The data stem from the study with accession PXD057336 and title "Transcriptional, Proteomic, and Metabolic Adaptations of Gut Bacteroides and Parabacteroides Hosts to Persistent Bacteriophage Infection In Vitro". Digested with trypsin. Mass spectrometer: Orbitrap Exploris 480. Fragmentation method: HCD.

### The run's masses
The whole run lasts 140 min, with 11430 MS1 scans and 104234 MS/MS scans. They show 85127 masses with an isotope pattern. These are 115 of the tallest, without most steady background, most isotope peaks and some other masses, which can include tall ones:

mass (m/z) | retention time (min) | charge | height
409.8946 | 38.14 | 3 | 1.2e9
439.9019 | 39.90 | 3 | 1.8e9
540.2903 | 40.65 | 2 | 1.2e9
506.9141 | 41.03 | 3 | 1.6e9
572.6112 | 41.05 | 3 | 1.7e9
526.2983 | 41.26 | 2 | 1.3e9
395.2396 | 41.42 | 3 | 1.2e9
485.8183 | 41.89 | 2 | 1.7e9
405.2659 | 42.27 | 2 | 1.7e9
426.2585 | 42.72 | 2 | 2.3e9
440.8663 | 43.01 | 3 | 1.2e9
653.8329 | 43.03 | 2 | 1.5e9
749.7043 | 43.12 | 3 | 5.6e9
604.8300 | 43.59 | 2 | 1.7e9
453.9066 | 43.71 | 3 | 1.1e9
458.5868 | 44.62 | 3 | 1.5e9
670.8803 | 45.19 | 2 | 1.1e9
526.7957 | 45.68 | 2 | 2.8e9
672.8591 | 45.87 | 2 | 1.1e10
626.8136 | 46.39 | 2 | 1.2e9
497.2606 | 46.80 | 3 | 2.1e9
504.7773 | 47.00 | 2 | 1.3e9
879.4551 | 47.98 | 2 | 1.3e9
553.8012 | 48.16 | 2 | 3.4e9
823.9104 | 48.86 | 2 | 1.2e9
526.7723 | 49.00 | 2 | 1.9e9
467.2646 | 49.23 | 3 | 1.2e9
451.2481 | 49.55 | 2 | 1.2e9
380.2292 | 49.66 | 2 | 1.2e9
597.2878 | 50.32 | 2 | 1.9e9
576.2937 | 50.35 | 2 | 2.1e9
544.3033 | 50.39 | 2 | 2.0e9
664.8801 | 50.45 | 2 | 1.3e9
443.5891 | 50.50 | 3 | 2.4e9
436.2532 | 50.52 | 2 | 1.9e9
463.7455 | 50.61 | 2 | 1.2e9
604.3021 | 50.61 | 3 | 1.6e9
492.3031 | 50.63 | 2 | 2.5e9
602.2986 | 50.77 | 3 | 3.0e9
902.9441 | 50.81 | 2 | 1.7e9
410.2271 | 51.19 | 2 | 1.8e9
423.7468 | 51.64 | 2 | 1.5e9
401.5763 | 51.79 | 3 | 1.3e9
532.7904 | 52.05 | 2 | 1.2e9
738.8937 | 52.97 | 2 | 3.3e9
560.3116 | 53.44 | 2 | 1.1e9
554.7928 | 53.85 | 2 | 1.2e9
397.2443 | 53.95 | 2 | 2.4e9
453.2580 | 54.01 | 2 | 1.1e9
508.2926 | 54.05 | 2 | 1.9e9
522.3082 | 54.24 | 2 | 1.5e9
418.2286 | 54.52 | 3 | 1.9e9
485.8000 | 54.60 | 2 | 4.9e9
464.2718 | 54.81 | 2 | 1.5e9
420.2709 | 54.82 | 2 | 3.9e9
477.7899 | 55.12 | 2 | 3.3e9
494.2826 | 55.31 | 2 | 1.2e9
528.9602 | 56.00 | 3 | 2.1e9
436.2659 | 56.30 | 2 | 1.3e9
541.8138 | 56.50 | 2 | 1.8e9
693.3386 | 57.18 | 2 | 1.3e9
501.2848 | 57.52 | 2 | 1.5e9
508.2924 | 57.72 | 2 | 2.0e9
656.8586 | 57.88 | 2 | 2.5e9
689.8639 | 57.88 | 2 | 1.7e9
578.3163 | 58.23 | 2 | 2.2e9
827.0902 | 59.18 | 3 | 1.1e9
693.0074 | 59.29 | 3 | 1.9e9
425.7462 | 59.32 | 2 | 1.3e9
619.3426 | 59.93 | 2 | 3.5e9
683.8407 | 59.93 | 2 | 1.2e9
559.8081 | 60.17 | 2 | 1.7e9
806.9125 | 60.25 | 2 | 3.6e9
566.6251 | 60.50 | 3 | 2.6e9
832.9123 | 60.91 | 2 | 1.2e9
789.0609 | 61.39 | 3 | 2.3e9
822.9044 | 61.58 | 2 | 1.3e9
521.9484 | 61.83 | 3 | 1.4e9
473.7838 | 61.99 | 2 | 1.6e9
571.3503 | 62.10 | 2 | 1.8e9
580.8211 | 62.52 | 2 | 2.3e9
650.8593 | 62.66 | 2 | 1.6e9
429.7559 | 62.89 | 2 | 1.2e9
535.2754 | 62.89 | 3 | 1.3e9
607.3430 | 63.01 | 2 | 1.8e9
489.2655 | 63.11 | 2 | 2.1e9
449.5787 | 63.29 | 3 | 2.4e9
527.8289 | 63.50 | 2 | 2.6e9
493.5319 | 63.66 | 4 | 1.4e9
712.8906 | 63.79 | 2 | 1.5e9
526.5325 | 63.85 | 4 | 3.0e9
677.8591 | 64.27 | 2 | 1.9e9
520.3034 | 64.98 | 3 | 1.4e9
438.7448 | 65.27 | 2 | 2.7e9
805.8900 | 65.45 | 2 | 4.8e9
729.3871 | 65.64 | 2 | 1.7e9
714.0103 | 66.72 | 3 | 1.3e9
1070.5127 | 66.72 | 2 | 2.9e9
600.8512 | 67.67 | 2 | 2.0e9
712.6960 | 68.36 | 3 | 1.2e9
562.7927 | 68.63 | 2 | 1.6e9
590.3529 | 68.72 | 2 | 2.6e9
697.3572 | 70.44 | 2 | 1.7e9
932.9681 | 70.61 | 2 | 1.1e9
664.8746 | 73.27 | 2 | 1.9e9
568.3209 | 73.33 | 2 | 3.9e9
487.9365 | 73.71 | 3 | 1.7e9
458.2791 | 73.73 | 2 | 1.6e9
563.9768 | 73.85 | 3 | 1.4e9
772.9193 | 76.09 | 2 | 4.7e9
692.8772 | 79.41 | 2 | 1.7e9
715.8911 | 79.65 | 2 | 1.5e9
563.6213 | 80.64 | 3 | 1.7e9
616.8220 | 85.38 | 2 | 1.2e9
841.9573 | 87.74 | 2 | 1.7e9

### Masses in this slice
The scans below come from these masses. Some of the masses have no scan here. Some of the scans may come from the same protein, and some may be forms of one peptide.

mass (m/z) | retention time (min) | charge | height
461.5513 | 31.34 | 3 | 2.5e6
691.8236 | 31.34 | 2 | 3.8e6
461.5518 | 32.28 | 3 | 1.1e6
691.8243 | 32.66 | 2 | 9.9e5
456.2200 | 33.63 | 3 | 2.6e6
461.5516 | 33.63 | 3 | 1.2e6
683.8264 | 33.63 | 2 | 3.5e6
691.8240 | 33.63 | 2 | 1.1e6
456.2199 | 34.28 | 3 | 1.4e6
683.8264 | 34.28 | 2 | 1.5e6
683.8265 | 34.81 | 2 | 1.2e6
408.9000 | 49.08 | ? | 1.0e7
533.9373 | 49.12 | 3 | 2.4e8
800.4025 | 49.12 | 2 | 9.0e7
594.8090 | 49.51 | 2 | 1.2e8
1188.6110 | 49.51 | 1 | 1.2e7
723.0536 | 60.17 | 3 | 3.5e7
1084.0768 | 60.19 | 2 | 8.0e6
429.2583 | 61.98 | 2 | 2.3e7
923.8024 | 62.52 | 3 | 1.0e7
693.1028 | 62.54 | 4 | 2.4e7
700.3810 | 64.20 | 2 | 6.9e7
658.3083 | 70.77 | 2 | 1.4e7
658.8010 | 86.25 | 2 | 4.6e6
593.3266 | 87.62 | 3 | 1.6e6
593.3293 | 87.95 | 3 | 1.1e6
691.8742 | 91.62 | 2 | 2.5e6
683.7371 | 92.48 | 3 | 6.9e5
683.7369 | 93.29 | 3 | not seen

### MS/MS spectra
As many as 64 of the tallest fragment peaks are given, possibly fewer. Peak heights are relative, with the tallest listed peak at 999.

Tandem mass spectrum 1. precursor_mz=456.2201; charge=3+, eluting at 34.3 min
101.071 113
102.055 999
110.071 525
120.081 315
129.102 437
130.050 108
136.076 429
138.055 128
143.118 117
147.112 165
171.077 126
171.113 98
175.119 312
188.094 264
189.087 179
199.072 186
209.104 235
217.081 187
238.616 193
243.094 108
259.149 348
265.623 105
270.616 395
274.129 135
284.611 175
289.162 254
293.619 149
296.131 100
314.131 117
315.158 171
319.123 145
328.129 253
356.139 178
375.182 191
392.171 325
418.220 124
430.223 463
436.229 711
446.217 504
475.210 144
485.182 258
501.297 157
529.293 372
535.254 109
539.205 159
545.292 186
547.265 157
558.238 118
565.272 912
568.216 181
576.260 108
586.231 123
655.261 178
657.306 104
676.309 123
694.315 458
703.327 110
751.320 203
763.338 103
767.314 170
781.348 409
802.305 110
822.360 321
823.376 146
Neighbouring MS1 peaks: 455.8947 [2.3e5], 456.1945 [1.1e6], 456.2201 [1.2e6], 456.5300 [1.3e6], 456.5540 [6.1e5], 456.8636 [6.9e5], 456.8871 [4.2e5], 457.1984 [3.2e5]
Annotation:
147.11 y1 +K
535.25 y4 +QEM
751.32 y6 +SE
822.36 y7 +A
375.18 b3 +RAM(ox)
188.09 b3++
446.22 b4 +A
545.29 b5 +V
129.10 y1-H2O
418.22 a4
101.07 Imm-Q
102.06 Imm-E
Top candidate: RAM(ox)AVASEQEMK
Chance of being right: 0.90
Protein: Flotillin-like protein FloA (floA, Q89Z22, Bacteroides thetaiotaomicron)
Likely also present: HAM(ox)ETSEEFNR [z=3] - y1 175.12, b2 209.10, y2 289.16, b3 356.14, y3 436.23, b4 485.18, y4 565.27, b5 586.23, y5 694.32, y6 781.35, b7 802.31

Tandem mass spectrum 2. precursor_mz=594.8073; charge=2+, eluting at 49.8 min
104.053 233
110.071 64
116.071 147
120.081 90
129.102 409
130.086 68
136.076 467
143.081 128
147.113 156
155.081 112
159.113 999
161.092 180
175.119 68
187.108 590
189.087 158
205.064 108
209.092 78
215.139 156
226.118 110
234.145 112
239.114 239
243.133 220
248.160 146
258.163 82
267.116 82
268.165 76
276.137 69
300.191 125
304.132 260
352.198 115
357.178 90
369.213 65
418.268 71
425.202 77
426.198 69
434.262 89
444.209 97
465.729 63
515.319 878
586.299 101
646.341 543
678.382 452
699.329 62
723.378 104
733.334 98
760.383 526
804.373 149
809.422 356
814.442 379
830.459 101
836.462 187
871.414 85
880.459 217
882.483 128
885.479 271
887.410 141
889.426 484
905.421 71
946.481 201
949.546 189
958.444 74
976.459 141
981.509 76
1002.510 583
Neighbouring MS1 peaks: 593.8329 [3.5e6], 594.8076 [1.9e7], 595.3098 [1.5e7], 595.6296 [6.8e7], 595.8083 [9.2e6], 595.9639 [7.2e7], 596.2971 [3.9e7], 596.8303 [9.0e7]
Annotation:
147.11 y1 +K
234.15 y2 +S
434.26 y4 +SI
646.34 y6 +PD
760.38 y7 +N
889.43 y8 +E
1002.51 y9 +L
187.11 b2 +SV
300.19 b3 +L
129.10 y1-H2O
130.09 y1-NH3
871.41 y8-H2O
159.11 a2
586.30 parent-NH3++
357.18 int LEN
Top candidate: SVLENPDSISK
Chance of being right: 0.99
Protein: Flotillin-like protein FloA (floA, Q89Z22, Bacteroides thetaiotaomicron)
Likely also present: STTDKAEATAMYPGITK [z=3] - b2 189.09, y2 248.16, y4 418.27, y5 515.32, y6 678.38, b7 733.33, b8 804.37, y7 809.42, y8 880.46, b9 905.42, b10 976.46, y9 981.51

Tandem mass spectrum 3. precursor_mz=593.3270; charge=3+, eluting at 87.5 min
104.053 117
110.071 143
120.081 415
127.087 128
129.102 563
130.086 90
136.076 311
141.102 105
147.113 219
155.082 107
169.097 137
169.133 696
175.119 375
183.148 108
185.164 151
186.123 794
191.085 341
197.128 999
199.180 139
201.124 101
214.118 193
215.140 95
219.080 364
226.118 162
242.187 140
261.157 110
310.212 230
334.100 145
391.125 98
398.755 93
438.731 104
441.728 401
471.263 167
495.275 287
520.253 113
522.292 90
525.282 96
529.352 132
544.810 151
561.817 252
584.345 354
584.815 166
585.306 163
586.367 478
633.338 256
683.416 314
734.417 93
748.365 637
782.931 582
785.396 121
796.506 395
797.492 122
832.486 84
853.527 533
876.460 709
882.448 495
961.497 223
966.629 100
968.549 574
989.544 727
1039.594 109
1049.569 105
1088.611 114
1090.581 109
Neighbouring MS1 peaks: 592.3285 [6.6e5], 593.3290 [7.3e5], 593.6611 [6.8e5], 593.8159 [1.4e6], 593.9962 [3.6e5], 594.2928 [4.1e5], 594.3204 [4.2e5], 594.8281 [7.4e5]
Annotation:
147.11 y1 +K
785.40 y7
882.45 y8 +P
441.73 y8++
782.93 y14++
522.29 y14+++
214.12 b2 +NV
129.10 y1-H2O
130.09 y1-NH3
186.12 a2
310.21 int IVP
471.26 int PPYI
584.35 int PPYII
683.42 int PPYIIV
104.05 Imm-M
110.07 Imm-H
136.08 Imm-Y
Top candidate: NVPPYIIVPGMIEAHK
Chance of being right: 0.90
Protein: Flotillin-like protein FloA (floA, Q89Z22, Bacteroides thetaiotaomicron)
Likely also present: M(ox)ADGPLGGLLAR [z=2] - y1 175.12, b2 219.08, b4 391.13, y6 586.37, y8 796.51, y9 853.53, y10 968.55, y11 1039.59

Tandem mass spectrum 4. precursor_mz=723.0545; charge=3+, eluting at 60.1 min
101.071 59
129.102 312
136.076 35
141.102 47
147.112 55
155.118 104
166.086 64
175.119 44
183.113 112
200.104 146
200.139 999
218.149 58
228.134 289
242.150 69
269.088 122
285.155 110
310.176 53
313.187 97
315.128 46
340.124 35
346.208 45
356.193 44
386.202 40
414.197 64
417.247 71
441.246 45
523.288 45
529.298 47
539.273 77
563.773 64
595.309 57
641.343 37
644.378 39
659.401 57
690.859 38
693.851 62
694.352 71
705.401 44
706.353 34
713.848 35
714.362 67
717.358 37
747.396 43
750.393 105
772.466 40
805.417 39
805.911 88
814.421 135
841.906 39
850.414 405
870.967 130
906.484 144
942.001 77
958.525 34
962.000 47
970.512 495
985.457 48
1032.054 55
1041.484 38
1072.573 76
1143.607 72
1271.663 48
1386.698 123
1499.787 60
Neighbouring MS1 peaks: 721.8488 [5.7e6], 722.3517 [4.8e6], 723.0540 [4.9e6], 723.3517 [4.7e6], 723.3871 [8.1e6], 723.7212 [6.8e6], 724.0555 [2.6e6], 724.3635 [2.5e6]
Annotation:
147.11 y1 +K
218.15 y2 +A
346.21 y3 +Q
417.25 y4 +A
772.47 y7 +KNI
958.53 y9 +AD
1072.57 y10 +N
1143.61 y11 +A
1271.66 y12 +Q
1386.70 y13 +D
693.85 y13++
1499.79 y14 +I
750.39 y14++
814.42 y15++ +Q
870.97 y16++ +L
906.48 y17++ +A
942.00 y18++ +A
970.51 y19++ +G
228.13 b2 +NI
285.16 b3 +G
356.19 b4 +A
129.10 y1-H2O
805.42 y15-H2O++
805.91 y15-NH3++
962.00 y19-NH3++
523.29 b6-NH3
200.14 a2
200.10 int QA
242.15 int LQ
313.19 int ALQ
315.13 int DQA
101.07 Imm-Q
694.35 y13++ M+1
Top candidate: NIGAALQIDQANADKNIAQAK
Chance of being right: 0.99
Protein: Flotillin-like protein FloA (floA, Q89Z22, Bacteroides thetaiotaomicron)

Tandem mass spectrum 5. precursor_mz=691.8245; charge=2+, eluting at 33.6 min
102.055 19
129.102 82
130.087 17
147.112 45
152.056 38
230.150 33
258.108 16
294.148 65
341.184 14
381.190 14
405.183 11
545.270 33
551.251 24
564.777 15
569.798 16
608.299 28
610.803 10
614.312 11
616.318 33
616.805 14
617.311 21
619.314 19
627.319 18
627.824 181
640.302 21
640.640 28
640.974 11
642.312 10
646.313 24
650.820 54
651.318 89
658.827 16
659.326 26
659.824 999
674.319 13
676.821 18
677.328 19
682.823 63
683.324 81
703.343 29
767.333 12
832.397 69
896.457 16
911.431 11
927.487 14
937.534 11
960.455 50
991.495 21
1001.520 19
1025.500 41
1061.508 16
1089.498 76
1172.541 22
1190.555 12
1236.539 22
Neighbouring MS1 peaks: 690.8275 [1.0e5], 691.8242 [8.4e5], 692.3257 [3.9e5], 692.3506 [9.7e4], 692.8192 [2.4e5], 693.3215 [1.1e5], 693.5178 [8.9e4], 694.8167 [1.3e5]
Against scan 1, this peptide measures about 16.00 Da heavier. The peaks in common include scan 1's y1. Moved by the same mass: that scan's y4 to 551.25, y6 to 767.33.
Annotation:
147.11 y1 +K
294.15 y2 +M(ox)
551.25 y4 +QE
767.33 y6 +SE
616.32 b6
703.34 b7 +S
832.40 b8 +E
960.46 b9 +Q
1089.50 b10 +E
1236.54 b11 +M(ox)
129.10 y1-H2O
130.09 y1-NH3
230.15 y2-CH4SO
405.18 y3-H2O
896.46 b9-CH4SO
1025.50 b10-CH4SO
1172.54 b11-CH4SO
1061.51 a10
659.82 parent-CH4SO++
682.82 parent-H2O++
102.06 Imm-E
683.32 parent-H2O++ M+1
Top candidate: RAM(ox)AVASEQEM(ox)K
Chance of being right: 0.99
Protein: Flotillin-like protein FloA (floA, Q89Z22, Bacteroides thetaiotaomicron)

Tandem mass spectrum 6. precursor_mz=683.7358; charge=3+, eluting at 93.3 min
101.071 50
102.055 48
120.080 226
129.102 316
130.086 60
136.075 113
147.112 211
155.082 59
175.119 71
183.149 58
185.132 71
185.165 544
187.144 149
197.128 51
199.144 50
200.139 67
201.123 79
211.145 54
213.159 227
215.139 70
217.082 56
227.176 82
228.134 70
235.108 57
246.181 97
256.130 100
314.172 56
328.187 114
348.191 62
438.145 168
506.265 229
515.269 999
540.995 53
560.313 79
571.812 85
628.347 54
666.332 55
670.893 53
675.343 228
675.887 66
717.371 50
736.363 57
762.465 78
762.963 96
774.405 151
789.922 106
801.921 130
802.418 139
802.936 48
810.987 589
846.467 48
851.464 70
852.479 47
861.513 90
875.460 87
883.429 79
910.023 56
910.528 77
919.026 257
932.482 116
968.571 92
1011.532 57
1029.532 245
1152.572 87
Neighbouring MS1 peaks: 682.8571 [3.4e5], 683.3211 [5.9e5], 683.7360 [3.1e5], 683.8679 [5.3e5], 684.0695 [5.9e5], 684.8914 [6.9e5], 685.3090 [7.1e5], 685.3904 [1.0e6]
Annotation:
147.11 y1 +K
762.47 y15++
810.99 y16++ +P
861.51 y17++ +T
919.03 y18++ +D
213.16 b2 +VI
328.19 b3 +D
129.10 y1-H2O
130.09 y1-NH3
200.14 y2-H2O
201.12 y2-NH3
968.57 y9-NH3
910.02 y18-H2O++
185.17 a2
101.07 Imm-Q
762.96 y15++ M+1
910.53 y18-H2O++ M+1
Top candidate: VIDTPPVTAVAKDGIQLIAK
Chance of being right: 0.90
Protein: Flotillin-like protein FloA (floA, Q89Z22, Bacteroides thetaiotaomicron)

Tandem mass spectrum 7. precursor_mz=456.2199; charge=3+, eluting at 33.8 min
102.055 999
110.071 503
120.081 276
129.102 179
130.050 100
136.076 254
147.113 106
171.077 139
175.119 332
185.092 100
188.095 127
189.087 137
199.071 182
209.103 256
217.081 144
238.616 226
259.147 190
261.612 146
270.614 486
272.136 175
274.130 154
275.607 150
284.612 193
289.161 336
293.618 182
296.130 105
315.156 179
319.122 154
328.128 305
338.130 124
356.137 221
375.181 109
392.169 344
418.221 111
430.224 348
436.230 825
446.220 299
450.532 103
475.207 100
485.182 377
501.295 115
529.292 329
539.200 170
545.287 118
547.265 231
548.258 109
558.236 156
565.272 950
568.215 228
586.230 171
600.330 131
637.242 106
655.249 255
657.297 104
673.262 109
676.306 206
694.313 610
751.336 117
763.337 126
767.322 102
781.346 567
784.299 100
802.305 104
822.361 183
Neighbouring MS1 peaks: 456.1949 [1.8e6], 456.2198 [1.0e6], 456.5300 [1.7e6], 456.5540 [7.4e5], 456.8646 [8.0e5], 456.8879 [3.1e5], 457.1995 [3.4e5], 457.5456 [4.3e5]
Same precursor as scan 1 and at about the same time. The peaks in common include that scan's b3, b3++, b4, b5, y1, y6 and y7.
Annotation:
147.11 y1 +K
751.34 y6
822.36 y7 +A
375.18 b3 +RAM(ox)
188.10 b3++
446.22 b4 +A
545.29 b5 +V
129.10 y1-H2O
418.22 a4
102.06 Imm-E
Top candidate: RAM(ox)AVASEQEMK
Chance of being right: 0.70
Other contenders: RAMAVASEQEM(ox)K [0.20]
Protein: Flotillin-like protein FloA (floA, Q89Z22, Bacteroides thetaiotaomicron)
Likely also present: HAM(ox)ETSEEFNR [z=3] - y1 175.12, b2 209.10, y2 289.16, b3 356.14, y3 436.23, b4 485.18, y4 565.27, b5 586.23, b6 673.26, y5 694.31, y6 781.35, b7 802.31

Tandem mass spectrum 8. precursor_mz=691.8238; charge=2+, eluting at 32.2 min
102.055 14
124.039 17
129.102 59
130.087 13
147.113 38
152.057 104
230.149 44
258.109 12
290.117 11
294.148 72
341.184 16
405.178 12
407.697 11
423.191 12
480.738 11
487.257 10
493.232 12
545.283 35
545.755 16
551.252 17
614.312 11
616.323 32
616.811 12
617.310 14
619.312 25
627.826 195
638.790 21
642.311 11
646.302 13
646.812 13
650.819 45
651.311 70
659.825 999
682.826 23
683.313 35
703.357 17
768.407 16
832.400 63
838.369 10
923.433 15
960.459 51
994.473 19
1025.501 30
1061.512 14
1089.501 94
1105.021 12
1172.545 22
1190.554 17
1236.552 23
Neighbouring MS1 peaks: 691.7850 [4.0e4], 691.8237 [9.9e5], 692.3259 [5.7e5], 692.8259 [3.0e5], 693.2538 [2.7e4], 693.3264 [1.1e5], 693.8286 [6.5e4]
The same precursor as scan 5. Recurring here: that scan's b7, b8, b9, b10, b11, y1, y2 and y4.
Annotation:
147.11 y1 +K
294.15 y2 +M(ox)
423.19 y3 +E
551.25 y4 +Q
838.37 y7 +ASE
545.28 b5
616.32 b6 +A
703.36 b7 +S
832.40 b8 +E
960.46 b9 +Q
480.74 b9++
1089.50 b10 +E
1236.55 b11 +M(ox)
129.10 y1-H2O
130.09 y1-NH3
230.15 y2-CH4SO
405.18 y3-H2O
768.41 b8-CH4SO
407.70 b8-H2O++
1025.50 b10-CH4SO
1172.55 b11-CH4SO
1061.51 a10
659.83 parent-CH4SO++
682.83 parent-H2O++
683.31 parent-NH3++
290.12 int AM(ox)A
102.06 Imm-E
Top candidate: RAM(ox)AVASEQEM(ox)K
Chance of being right: 0.99
Protein: Flotillin-like protein FloA (floA, Q89Z22, Bacteroides thetaiotaomicron)

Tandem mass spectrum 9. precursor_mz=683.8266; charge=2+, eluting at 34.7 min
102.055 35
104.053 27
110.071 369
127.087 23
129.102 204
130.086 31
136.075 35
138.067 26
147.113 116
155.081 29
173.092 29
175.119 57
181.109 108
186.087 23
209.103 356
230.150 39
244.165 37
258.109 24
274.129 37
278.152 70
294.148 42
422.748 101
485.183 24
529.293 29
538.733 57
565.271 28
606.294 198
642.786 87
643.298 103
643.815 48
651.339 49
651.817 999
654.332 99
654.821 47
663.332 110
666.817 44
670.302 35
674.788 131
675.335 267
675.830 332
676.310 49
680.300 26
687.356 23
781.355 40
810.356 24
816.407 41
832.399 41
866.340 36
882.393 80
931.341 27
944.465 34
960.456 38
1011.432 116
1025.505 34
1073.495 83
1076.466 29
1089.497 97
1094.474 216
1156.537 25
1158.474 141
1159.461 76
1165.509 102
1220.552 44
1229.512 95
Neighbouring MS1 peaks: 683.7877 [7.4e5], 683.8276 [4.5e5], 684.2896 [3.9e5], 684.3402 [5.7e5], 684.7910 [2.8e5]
Relative to scan 8, the neutral mass is about 15.99 Da lighter. Shared peaks include scan 8's y1 and y2. Moved by the same mass: scan 8's b5 to 529.29, b7 to 687.36, b8 to 816.41, b9 to 944.47, b10 to 1073.50.
Annotation:
147.11 y1 +K
294.15 y2 +M(ox)
680.30 y5 +EQE
529.29 b5
687.36 b7 +AS
816.41 b8 +E
944.47 b9 +Q
1073.50 b10 +E
1220.55 b11 +M(ox)
129.10 y1-H2O
130.09 y1-NH3
230.15 y2-CH4SO
1156.54 b11-CH4SO
102.06 Imm-E
104.05 Imm-M
Top candidate: RAMAVASEQEM(ox)K
Chance of being right: 0.90
Protein: Flotillin-like protein FloA (floA, Q89Z22, Bacteroides thetaiotaomicron)
Likely also present: HAM(ox)ETSEEFNR [z=2] - y1 175.12, b2 209.10, b4 485.18, y4 565.27, y7 882.39, y9 1158.47, y10 1229.51

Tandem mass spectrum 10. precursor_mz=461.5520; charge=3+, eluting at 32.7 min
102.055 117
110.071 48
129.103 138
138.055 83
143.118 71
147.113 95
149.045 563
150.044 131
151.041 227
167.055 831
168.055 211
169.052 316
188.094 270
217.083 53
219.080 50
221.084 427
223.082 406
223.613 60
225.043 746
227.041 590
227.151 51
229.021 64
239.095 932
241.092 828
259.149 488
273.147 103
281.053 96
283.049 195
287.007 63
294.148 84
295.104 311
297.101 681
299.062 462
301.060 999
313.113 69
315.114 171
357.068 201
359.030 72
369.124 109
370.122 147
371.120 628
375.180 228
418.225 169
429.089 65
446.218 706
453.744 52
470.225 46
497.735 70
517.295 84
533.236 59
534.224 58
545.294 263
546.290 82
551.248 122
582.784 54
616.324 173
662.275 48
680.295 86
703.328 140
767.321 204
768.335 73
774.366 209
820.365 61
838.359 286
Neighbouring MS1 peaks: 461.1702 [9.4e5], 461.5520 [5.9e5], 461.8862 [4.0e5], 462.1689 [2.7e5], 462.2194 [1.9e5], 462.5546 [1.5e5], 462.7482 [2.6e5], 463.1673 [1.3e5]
Same neutral mass as scan 5, in a different charge state. Shared peaks include scan 5's b6, y1, y2, y4 and y6.
Annotation:
147.11 y1 +K
294.15 y2 +M(ox)
551.25 y4 +QE
680.30 y5 +E
767.32 y6 +S
838.36 y7 +A
375.18 b3 +RAM(ox)
188.09 b3++
446.22 b4 +A
223.61 b4++
545.29 b5 +V
273.15 b5++
616.32 b6 +A
129.10 y1-H2O
533.24 y4-H2O
534.22 y4-NH3
662.28 y5-H2O
703.33 y6-CH4SO
774.37 y7-CH4SO
418.23 a4
517.30 a5
102.06 Imm-E
Top candidate: RAM(ox)AVASEQEM(ox)K
Chance of being right: 0.99
Protein: Flotillin-like protein FloA (floA, Q89Z22, Bacteroides thetaiotaomicron)

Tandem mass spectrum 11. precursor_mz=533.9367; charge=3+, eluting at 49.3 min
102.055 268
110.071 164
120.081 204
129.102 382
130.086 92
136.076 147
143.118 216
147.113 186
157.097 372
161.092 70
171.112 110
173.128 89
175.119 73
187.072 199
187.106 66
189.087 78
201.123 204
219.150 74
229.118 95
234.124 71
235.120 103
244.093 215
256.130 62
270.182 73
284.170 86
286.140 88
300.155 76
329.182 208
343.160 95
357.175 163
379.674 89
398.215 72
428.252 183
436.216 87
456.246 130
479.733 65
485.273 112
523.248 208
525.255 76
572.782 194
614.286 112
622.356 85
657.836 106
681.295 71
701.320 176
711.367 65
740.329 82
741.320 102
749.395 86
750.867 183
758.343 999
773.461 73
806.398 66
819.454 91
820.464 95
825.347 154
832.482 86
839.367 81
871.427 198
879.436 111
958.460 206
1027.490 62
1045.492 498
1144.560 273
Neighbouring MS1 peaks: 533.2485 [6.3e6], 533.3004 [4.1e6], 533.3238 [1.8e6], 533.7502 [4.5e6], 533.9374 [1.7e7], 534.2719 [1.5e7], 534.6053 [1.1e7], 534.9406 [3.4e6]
Annotation:
147.11 y1 +K
284.17 y2 +H
398.22 y3 +N
614.29 y5 +SE
701.32 y6 +S
758.34 y7 +G
379.67 y7++
871.43 y8 +I
436.22 y8++
958.46 y9 +S
479.73 y9++
1045.49 y10 +S
523.25 y10++
1144.56 y11 +V
572.78 y11++
657.84 y13++ +GI
750.87 y15++ +GE
157.10 b2 +VG
286.14 b3 +E
343.16 b4 +G
456.25 b5 +I
130.09 y1-NH3
740.33 y7-H2O
741.32 y7-NH3
711.37 b8-H2O
129.10 a2
428.25 a5
143.12 int GI-CO
171.11 int GI
173.13 int SI-CO
187.07 int GE
187.11 int VS
201.12 int SI
244.09 int EN
270.18 int GIV
300.16 int EGI
357.18 int GEGI
102.06 Imm-E
110.07 Imm-H
Top candidate: VGEGIVSSIGSSENHK
Chance of being right: 0.99
Protein: Flotillin-like protein FloA (floA, Q89Z22, Bacteroides thetaiotaomicron)

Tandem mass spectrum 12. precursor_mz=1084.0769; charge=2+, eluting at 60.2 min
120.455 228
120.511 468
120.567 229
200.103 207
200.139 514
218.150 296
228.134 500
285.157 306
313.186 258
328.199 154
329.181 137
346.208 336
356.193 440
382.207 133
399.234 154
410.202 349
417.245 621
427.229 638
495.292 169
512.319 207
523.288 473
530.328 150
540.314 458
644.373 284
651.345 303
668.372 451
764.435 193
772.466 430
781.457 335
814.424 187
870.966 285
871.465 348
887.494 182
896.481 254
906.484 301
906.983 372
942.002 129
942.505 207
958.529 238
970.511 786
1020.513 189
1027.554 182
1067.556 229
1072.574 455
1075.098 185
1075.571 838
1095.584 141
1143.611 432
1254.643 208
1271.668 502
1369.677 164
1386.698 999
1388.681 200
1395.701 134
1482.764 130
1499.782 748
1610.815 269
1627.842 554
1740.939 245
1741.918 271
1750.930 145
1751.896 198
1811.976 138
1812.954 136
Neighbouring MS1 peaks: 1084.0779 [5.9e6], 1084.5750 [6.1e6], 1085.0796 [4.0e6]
Same neutral mass as scan 4, in a different charge state and at about the same time. The peaks in common include that scan's y12, y13, y14, y15++, y16++, y17++, y18++ and y19++.
Annotation:
218.15 y2 +AK
346.21 y3 +Q
417.25 y4 +A
530.33 y5 +I
644.37 y6 +N
772.47 y7 +K
887.49 y8 +D
958.53 y9 +A
1072.57 y10 +N
1143.61 y11 +A
1271.67 y12 +Q
1386.70 y13 +D
1499.78 y14 +I
1627.84 y15 +Q
814.42 y15++
870.97 y16++ +L
906.48 y17++ +A
942.00 y18++ +A
970.51 y19++ +G
228.13 b2 +NI
285.16 b3 +G
356.19 b4 +A
427.23 b5 +A
540.31 b6 +L
668.37 b7 +Q
781.46 b8 +I
896.48 b9 +D
1095.58 b11 +QA
328.20 y3-H2O
329.18 y3-NH3
399.23 y4-H2O
1254.64 y12-NH3
1369.68 y13-NH3
1482.76 y14-NH3
1610.82 y15-NH3
410.20 b5-NH3
523.29 b6-NH3
651.35 b7-NH3
764.44 b8-NH3
200.14 a2
512.32 a6
1075.57 parent-NH3++
200.10 int QA
313.19 int ALQ
871.47 y16++ M+1
906.98 y17++ M+1
942.51 y18++ M+1
Top candidate: NIGAALQIDQANADKNIAQAK
Chance of being right: 0.99
Protein: Flotillin-like protein FloA (floA, Q89Z22, Bacteroides thetaiotaomicron)

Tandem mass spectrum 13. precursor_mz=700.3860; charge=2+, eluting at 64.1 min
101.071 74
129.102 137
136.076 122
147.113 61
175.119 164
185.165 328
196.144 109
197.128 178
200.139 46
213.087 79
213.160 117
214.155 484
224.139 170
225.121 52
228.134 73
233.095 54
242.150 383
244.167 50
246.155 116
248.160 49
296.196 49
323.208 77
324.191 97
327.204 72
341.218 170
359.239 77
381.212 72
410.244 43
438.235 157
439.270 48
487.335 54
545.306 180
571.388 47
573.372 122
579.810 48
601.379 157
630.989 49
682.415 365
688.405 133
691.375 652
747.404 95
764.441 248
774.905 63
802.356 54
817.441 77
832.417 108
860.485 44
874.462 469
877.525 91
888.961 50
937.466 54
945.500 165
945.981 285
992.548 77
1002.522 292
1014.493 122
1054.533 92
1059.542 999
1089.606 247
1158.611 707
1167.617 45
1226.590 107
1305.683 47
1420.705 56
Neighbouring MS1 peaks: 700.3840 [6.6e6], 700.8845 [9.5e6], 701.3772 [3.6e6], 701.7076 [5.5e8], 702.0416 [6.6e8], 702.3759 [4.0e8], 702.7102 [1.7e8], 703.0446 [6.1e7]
Annotation:
175.12 y1 +R
246.16 y2 +A
359.24 y3 +L
573.37 y5 +TI
688.41 y6 +D
817.44 y7 +E
874.46 y8 +G
945.50 y9 +A
1002.52 y10 +G
1059.54 y11 +G
1158.61 y12 +V
579.81 y12++
242.15 b2 +QL
341.22 b3 +V
224.14 b2-H2O
225.12 b2-NH3
323.21 b3-H2O
324.19 b3-NH3
381.21 b4-NH3
438.24 b5-NH3
101.07 a1
214.16 a2
691.38 parent-H2O++
185.17 int LV-CO
213.16 int LV
327.20 int LVGG
Top candidate: QLVGGAGEDTILAR
Chance of being right: 0.90
Protein: Flotillin-like protein FloA (floA, Q89Z22, Bacteroides thetaiotaomicron)

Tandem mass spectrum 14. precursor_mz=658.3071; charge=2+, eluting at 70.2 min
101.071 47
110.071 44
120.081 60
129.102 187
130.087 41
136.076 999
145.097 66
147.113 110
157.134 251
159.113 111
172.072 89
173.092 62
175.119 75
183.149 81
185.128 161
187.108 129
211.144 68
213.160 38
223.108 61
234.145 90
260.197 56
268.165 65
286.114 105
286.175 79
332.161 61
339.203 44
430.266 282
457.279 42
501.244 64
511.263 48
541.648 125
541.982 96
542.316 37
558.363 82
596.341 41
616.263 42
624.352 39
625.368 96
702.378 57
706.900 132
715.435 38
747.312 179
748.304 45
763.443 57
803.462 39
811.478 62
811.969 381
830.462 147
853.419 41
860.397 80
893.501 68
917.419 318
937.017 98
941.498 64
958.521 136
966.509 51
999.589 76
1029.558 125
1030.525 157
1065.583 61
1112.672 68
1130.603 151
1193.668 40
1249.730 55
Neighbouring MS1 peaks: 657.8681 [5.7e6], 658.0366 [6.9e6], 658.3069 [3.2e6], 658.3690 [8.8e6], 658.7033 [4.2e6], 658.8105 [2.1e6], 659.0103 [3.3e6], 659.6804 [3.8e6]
Annotation:
175.12 y1 +R
501.24 y3 +YY
747.31 y5 +MD
860.40 y6 +I
917.42 y7 +G
172.07 b2 +NG
286.11 b3 +N
136.08 Imm-Y
Top candidate: NGNLGIMDYYR
Chance of being right: 0.99
Protein: a variant or close relative of Flotillin-like protein FloA (floA, Q89Z22, Bacteroides thetaiotaomicron)
Likely also present: ALTAQDELNVLK [z=2] - y1 147.11, b2 185.13, y2 260.20, b3 286.18, y6 715.44, y7 830.46, y8 958.52, y9 1029.56, y10 1130.60

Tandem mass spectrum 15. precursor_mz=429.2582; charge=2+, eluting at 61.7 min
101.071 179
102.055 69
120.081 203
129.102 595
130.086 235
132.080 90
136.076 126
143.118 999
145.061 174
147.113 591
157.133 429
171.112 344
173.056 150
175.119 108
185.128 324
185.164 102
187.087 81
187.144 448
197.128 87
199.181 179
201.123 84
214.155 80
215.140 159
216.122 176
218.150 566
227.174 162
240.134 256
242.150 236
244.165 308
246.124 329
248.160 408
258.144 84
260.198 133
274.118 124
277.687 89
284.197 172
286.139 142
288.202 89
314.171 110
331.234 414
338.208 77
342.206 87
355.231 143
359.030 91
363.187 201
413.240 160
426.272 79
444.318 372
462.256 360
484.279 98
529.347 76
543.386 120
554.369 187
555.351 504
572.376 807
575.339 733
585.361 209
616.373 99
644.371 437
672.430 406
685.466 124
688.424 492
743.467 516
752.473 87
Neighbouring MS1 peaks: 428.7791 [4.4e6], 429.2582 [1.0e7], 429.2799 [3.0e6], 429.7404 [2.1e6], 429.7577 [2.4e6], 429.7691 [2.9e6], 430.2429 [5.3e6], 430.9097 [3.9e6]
Annotation:
147.11 y1 +K
218.15 y2 +A
331.23 y3 +I
444.32 y4 +L
572.38 y5 +Q
685.47 y6 +I
173.06 b2 +DG
286.14 b3 +I
129.10 y1-H2O
130.09 y1-NH3
201.12 y2-NH3
555.35 y5-NH3
145.06 a2
258.14 a3
355.23 int IQL
426.27 int QLIA
101.07 Imm-Q
Top candidate: DGIQLIAK
Chance of being right: 0.99
Protein: Flotillin-like protein FloA (floA, Q89Z22, Bacteroides thetaiotaomicron)

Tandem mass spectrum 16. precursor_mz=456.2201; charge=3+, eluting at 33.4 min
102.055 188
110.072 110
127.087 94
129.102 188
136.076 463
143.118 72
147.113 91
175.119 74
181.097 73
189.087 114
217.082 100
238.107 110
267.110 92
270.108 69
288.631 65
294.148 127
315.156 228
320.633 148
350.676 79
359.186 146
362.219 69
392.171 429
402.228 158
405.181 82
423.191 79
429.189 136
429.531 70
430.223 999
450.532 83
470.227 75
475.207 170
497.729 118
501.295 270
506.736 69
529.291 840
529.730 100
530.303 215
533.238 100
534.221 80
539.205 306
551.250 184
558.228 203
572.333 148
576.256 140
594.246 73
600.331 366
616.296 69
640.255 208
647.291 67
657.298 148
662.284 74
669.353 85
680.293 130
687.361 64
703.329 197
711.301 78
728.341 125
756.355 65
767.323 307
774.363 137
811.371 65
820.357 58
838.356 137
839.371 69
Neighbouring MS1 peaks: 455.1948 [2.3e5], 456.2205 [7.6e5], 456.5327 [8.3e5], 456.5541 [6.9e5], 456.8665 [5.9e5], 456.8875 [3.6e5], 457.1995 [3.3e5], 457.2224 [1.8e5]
Same neutral mass as scan 9, in a different charge state. Shared peaks include scan 9's b5, b7, y1, y2 and y5.
Annotation:
147.11 y1 +K
294.15 y2 +M(ox)
423.19 y3 +E
551.25 y4 +Q
680.29 y5 +E
767.32 y6 +S
838.36 y7 +A
359.19 b3 +RAM
430.22 b4 +A
529.29 b5 +V
600.33 b6 +A
687.36 b7 +S
129.10 y1-H2O
405.18 y3-H2O
533.24 y4-H2O
534.22 y4-NH3
616.30 y5-CH4SO
662.28 y5-H2O
703.33 y6-CH4SO
774.36 y7-CH4SO
820.36 y7-H2O
669.35 b7-H2O
402.23 a4
501.30 a5
572.33 a6
102.06 Imm-E
Top candidate: RAMAVASEQEM(ox)K
Chance of being right: 0.99
Protein: Flotillin-like protein FloA (floA, Q89Z22, Bacteroides thetaiotaomicron)
Likely also present: YQHEVATM(ox)GC(cam)R [z=3] - y1 175.12, y3 392.17, b3 429.19, y4 539.21, b4 558.23, y5 640.26, b5 657.30, b6 728.34

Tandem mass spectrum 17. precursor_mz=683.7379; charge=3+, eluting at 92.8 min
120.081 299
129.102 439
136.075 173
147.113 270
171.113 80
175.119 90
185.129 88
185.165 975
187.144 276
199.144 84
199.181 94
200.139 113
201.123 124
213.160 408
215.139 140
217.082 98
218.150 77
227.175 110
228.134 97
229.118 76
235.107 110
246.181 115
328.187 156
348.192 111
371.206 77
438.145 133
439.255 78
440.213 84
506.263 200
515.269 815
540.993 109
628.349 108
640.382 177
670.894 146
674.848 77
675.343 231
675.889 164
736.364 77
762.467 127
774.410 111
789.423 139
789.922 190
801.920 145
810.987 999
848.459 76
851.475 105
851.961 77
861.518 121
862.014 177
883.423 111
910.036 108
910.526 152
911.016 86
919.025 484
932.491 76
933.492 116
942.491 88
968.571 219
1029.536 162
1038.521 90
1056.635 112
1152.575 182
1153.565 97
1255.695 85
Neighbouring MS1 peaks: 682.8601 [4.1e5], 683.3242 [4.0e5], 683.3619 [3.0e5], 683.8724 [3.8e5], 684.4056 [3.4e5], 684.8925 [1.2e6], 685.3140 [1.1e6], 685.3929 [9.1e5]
Same precursor as scan 6 and at about the same time. Shared peaks include scan 6's b2, b3, y1, y15++, y16++, y17++ and y18++.
Annotation:
147.11 y1 +K
218.15 y2 +A
1056.64 y10
762.47 y15++
810.99 y16++ +P
861.52 y17++ +T
919.03 y18++ +D
213.16 b2 +VI
328.19 b3 +D
129.10 y1-H2O
200.14 y2-H2O
201.12 y2-NH3
968.57 y9-NH3
851.48 b17-NH3++
185.17 a2
862.01 y17++ M+1
Top candidate: VIDTPPVTAVAKDGIQLIAK
Chance of being right: 0.90
Protein: Flotillin-like protein FloA (floA, Q89Z22, Bacteroides thetaiotaomicron)

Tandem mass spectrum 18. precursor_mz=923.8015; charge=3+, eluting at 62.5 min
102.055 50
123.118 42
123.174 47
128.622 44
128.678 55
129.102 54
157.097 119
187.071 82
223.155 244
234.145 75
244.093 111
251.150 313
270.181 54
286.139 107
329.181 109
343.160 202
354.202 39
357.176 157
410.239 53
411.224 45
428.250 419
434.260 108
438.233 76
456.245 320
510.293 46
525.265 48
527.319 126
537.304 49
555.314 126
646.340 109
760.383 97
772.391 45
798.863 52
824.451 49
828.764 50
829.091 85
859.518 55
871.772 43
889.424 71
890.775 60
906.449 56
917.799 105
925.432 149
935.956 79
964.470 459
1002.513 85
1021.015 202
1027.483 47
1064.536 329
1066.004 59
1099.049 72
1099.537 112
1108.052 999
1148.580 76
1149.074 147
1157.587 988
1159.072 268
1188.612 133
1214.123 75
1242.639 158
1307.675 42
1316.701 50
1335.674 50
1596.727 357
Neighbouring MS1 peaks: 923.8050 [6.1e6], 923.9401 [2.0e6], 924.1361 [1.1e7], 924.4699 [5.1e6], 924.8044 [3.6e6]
Relative to scan 11, the neutral mass is about 1169.59 Da heavier. Shared peaks include scan 11's b2, b3, b4 and b5. Shifted by that mass, divided by the ion's charge: that scan's y1 to 1316.70 (y12 here), y7++ to 964.47 (y18++ here), y8++ to 1021.02 (y19++ here), y9++ to 1064.54 (y20++ here), y10++ to 1108.05 (y21++ here).
Annotation:
234.15 y2 +SK
434.26 y4 +SI
646.34 y6 +PD
760.38 y7 +N
889.42 y8 +E
1002.51 y9 +L
1188.61 y11 +SV
1316.70 y12 +K
935.96 y17++
964.47 y18++ +G
1021.02 y19++ +I
1064.54 y20++ +S
1108.05 y21++ +S
1157.59 y22++ +V
1214.12 y23++ +I
1242.64 y24++ +G
871.77 y25+++ +E
1335.67 y26++ +G
890.78 y26+++
157.10 b2 +VG
286.14 b3 +E
343.16 b4 +G
456.25 b5 +I
555.31 b6 +V
1099.05 y21-H2O++
1099.54 y21-NH3++
1148.58 y22-H2O++
1149.07 y22-NH3++
438.23 b5-H2O
537.30 b6-H2O
824.45 b9-H2O
129.10 a2
428.25 a5
527.32 a6
917.80 parent-H2O+++
187.07 int GE
244.09 int EN
270.18 int GIV
357.18 int LEN
102.06 Imm-E
Top candidate: VGEGIVSSIGSSENHKSVLENPDSISK
Chance of being right: 0.99
Protein: Flotillin-like protein FloA (floA, Q89Z22, Bacteroides thetaiotaomicron)

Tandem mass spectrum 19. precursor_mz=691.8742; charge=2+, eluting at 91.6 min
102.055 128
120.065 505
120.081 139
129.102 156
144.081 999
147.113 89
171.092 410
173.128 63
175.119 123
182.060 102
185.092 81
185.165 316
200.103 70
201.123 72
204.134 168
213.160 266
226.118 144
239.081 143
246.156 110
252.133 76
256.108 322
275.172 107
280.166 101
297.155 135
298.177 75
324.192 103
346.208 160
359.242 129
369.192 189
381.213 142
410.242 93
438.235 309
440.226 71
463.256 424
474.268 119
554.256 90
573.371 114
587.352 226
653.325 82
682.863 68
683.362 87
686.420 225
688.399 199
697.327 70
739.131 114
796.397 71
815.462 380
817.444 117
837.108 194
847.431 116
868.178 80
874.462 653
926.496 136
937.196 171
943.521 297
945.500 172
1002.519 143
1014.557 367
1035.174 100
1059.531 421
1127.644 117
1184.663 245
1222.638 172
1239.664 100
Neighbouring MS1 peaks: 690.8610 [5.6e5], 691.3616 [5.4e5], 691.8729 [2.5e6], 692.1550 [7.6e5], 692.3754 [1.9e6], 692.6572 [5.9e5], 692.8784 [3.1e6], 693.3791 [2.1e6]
Against scan 13, the neutral mass is about 17.02 Da lighter. Shared peaks include that scan's y2, y3, y5, y6, y7, y8, y9 and y10. Moved by the same mass: scan 13's b3 to 324.19.
Annotation:
175.12 y1 +R
246.16 y2 +A
359.24 y3 +L
573.37 y5 +TI
688.40 y6 +D
817.44 y7 +E
874.46 y8 +G
945.50 y9 +A
1002.52 y10 +G
324.19 b3 +(pyro)-QLV
381.21 b4 +G
438.24 b5 +G
410.24 a5
682.86 parent-H2O++
102.06 Imm-E
683.36 parent-H2O++ M+1
Top candidate: (pyro)-QLVGGAGEDTILAR
Chance of being right: 0.90
Protein: Flotillin-like protein FloA (floA, Q89Z22, Bacteroides thetaiotaomicron)

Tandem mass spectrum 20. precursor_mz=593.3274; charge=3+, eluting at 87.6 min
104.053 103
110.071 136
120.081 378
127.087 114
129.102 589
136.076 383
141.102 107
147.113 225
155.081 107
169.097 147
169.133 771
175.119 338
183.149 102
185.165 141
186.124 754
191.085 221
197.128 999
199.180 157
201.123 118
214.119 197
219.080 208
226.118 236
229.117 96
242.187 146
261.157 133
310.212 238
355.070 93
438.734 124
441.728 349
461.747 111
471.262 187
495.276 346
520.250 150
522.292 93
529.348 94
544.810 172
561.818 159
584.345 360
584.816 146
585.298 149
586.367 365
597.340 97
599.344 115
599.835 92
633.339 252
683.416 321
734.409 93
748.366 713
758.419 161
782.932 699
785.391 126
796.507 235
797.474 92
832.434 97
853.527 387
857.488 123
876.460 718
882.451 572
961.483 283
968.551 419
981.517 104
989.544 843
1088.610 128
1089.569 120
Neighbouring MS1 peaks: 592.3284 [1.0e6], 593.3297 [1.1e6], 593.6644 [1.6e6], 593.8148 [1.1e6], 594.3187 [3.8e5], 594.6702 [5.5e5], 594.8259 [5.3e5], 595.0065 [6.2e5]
Same precursor as scan 3 and at about the same time. Recurring here: scan 3's b2, y1, y7, y8, y8++, y14++ and y14+++.
Annotation:
147.11 y1 +K
597.34 y5
785.39 y7 +GM
882.45 y8 +P
441.73 y8++
981.52 y9 +V
734.41 y13++
782.93 y14++ +P
522.29 y14+++
214.12 b2 +NV
129.10 y1-H2O
186.12 a2
310.21 int IVP
471.26 int PPYI
584.35 int PPYII
683.42 int PPYIIV
104.05 Imm-M
110.07 Imm-H
136.08 Imm-Y
Top candidate: NVPPYIIVPGMIEAHK
Chance of being right: 0.90
Protein: Flotillin-like protein FloA (floA, Q89Z22, Bacteroides thetaiotaomicron)
Likely also present: M(ox)ADGPLGGLLAR [z=2] - y1 175.12, b2 219.08, y5 529.35, y6 586.37, y8 796.51, y9 853.53, y10 968.55

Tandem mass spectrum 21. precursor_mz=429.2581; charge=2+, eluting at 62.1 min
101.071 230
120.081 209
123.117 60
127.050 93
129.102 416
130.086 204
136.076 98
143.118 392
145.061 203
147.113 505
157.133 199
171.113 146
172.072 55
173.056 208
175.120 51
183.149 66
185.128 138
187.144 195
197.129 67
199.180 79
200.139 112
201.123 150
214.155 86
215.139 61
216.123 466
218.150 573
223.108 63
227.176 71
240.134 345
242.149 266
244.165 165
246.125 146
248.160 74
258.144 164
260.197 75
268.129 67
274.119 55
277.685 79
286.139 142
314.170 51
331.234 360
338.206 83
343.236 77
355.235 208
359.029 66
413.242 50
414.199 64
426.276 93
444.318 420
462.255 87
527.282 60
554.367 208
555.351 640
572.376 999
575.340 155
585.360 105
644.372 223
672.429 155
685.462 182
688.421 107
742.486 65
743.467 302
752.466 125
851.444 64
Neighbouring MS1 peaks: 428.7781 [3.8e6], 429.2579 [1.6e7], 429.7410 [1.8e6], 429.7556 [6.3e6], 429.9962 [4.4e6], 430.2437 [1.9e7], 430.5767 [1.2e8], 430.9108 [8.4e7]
Same precursor as scan 15 and at about the same time. Shared peaks include that scan's b2, b3, y1, y2, y3, y4, y5 and y6.
Annotation:
147.11 y1 +K
218.15 y2 +A
331.23 y3 +I
444.32 y4 +L
572.38 y5 +Q
685.46 y6 +I
343.24 y6++
742.49 y7 +G
173.06 b2 +DG
286.14 b3 +I
414.20 b4 +Q
527.28 b5 +L
129.10 y1-H2O
130.09 y1-NH3
200.14 y2-H2O
201.12 y2-NH3
555.35 y5-NH3
268.13 b3-H2O
145.06 a2
258.14 a3
143.12 int GI-CO
157.13 int IA-CO
171.11 int GI
185.13 int IA
199.18 int LI-CO
214.16 int IQ-CO
227.18 int LI
242.15 int IQ
355.24 int IQL
101.07 Imm-Q
Top candidate: DGIQLIAK
Chance of being right: 0.99
Protein: Flotillin-like protein FloA (floA, Q89Z22, Bacteroides thetaiotaomicron)

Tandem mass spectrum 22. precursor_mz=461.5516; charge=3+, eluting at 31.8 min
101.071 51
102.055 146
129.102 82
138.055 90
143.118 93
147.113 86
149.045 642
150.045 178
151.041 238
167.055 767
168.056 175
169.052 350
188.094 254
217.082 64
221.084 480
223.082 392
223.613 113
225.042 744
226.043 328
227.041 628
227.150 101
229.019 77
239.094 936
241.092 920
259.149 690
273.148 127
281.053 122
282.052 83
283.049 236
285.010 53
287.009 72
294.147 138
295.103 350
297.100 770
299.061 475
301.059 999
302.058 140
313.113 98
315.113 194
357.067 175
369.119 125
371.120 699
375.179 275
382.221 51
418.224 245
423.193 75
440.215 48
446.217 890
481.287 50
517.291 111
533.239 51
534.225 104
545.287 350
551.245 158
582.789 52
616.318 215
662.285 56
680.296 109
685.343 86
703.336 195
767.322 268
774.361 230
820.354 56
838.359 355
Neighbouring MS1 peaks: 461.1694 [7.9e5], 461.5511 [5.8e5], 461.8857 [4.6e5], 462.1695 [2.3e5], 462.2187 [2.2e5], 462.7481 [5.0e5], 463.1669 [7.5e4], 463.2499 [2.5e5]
The same neutral mass as scan 8, in a different charge state and at about the same time. Shared peaks include that scan's b5, b6, y1, y2, y3, y4 and y7.
Annotation:
147.11 y1 +K
294.15 y2 +M(ox)
423.19 y3 +E
551.25 y4 +Q
680.30 y5 +E
767.32 y6 +S
838.36 y7 +A
375.18 b3 +RAM(ox)
188.09 b3++
446.22 b4 +A
223.61 b4++
545.29 b5 +V
273.15 b5++
616.32 b6 +A
129.10 y1-H2O
533.24 y4-H2O
534.23 y4-NH3
662.29 y5-H2O
774.36 y7-CH4SO
820.35 y7-H2O
382.22 b4-CH4SO
481.29 b5-CH4SO
685.34 b7-H2O
418.22 a4
517.29 a5
440.22 parent-CH4SO+++
101.07 Imm-Q
102.06 Imm-E
Top candidate: RAM(ox)AVASEQEM(ox)K
Chance of being right: 0.99
Protein: Flotillin-like protein FloA (floA, Q89Z22, Bacteroides thetaiotaomicron)

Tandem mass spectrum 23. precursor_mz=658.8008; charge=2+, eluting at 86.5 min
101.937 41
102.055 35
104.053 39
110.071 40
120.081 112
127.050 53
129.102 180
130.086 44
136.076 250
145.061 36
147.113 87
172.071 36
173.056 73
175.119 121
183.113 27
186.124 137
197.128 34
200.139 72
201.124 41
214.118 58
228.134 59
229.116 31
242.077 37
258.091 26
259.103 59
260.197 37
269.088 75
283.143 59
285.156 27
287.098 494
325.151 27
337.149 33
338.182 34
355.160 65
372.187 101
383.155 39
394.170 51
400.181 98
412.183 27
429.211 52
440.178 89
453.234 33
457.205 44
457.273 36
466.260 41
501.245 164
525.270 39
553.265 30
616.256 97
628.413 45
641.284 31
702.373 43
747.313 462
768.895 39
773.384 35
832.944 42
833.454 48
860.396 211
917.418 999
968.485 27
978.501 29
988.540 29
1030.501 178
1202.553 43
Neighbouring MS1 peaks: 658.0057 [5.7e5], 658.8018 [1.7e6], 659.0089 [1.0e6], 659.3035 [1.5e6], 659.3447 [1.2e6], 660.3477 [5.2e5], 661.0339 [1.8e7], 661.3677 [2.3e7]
Against scan 14, the neutral mass is about 0.99 Da heavier. The peaks in common include that scan's b2, y1, y3, y5, y6 and y7. Moved by the same mass: scan 14's b3 to 287.10.
Annotation:
175.12 y1 +R
338.18 y2 +Y
501.25 y3 +Y
747.31 y5 +MD
860.40 y6 +I
917.42 y7 +G
1030.50 y8 +L
1202.55 y10 +GN(deam)
172.07 b2 +NG
287.10 b3 +N(deam)
400.18 b4 +L
457.21 b5 +G
269.09 b3-H2O
383.16 b4-NH3
440.18 b5-NH3
553.27 b6-NH3
259.10 a3
372.19 a4
429.21 a5
145.06 int GN(deam)-CO
173.06 int GN(deam)
201.12 int N(deam)L-CO
229.12 int N(deam)L
104.05 Imm-M
136.08 Imm-Y
Top candidate: NGN(deam)LGIMDYYR
Chance of being right: 0.60
Other contenders: N(deam)GNLGIMDYYR [0.35]
Protein: a variant or close relative of Flotillin-like protein FloA (floA, Q89Z22, Bacteroides thetaiotaomicron)

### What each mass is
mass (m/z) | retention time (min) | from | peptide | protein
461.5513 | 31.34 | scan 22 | RAM(ox)AVASEQEM(ox)K | floA
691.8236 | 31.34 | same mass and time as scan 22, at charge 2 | RAM(ox)AVASEQEM(ox)K | floA
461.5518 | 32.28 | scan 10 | RAM(ox)AVASEQEM(ox)K | floA
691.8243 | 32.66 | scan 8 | RAM(ox)AVASEQEM(ox)K | floA
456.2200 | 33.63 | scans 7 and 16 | RAMAVASEQEM(ox)K | floA
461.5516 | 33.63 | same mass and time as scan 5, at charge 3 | RAM(ox)AVASEQEM(ox)K | floA
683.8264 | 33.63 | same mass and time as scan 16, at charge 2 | RAMAVASEQEM(ox)K | floA
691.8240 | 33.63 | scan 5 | RAM(ox)AVASEQEM(ox)K | floA
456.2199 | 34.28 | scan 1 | RAM(ox)AVASEQEMK | floA
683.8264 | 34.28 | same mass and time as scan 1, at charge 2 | RAM(ox)AVASEQEMK | floA
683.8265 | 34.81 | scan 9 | RAMAVASEQEM(ox)K | floA
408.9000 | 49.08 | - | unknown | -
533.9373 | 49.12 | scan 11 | VGEGIVSSIGSSENHK | floA
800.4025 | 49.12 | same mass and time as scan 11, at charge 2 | VGEGIVSSIGSSENHK | floA
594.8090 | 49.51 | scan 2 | SVLENPDSISK | floA
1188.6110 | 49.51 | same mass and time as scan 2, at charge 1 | SVLENPDSISK | floA
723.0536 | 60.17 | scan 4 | NIGAALQIDQANADKNIAQAK | floA
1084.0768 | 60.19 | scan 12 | NIGAALQIDQANADKNIAQAK | floA
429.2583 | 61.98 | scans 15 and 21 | DGIQLIAK | floA
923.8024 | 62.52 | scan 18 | VGEGIVSSIGSSENHKSVLENPDSISK | floA
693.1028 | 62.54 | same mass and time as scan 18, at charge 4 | VGEGIVSSIGSSENHKSVLENPDSISK | floA
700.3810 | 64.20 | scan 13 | QLVGGAGEDTILAR | floA
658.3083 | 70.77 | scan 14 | NGNLGIMDYYR | a variant or close relative of floA
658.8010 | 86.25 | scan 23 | NGN(deam)LGIMDYYR (site uncertain) | a variant or close relative of floA
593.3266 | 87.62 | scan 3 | NVPPYIIVPGMIEAHK | floA
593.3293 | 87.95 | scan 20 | NVPPYIIVPGMIEAHK | floA
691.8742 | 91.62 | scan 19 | (pyro)-QLVGGAGEDTILAR | floA
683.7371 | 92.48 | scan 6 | VIDTPPVTAVAKDGIQLIAK | floA
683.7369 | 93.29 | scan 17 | VIDTPPVTAVAKDGIQLIAK | floA

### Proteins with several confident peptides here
- Scans 1, 2, 3, 4, 5, 6, 7, 8, 9, 10, 11, 12, 13, 14, 15, 16, 17, 18, 19, 20, 21, 22 and 23: 10 peptides of Flotillin-like protein FloA (floA, Q89Z22, Bacteroides thetaiotaomicron) or of its close relatives.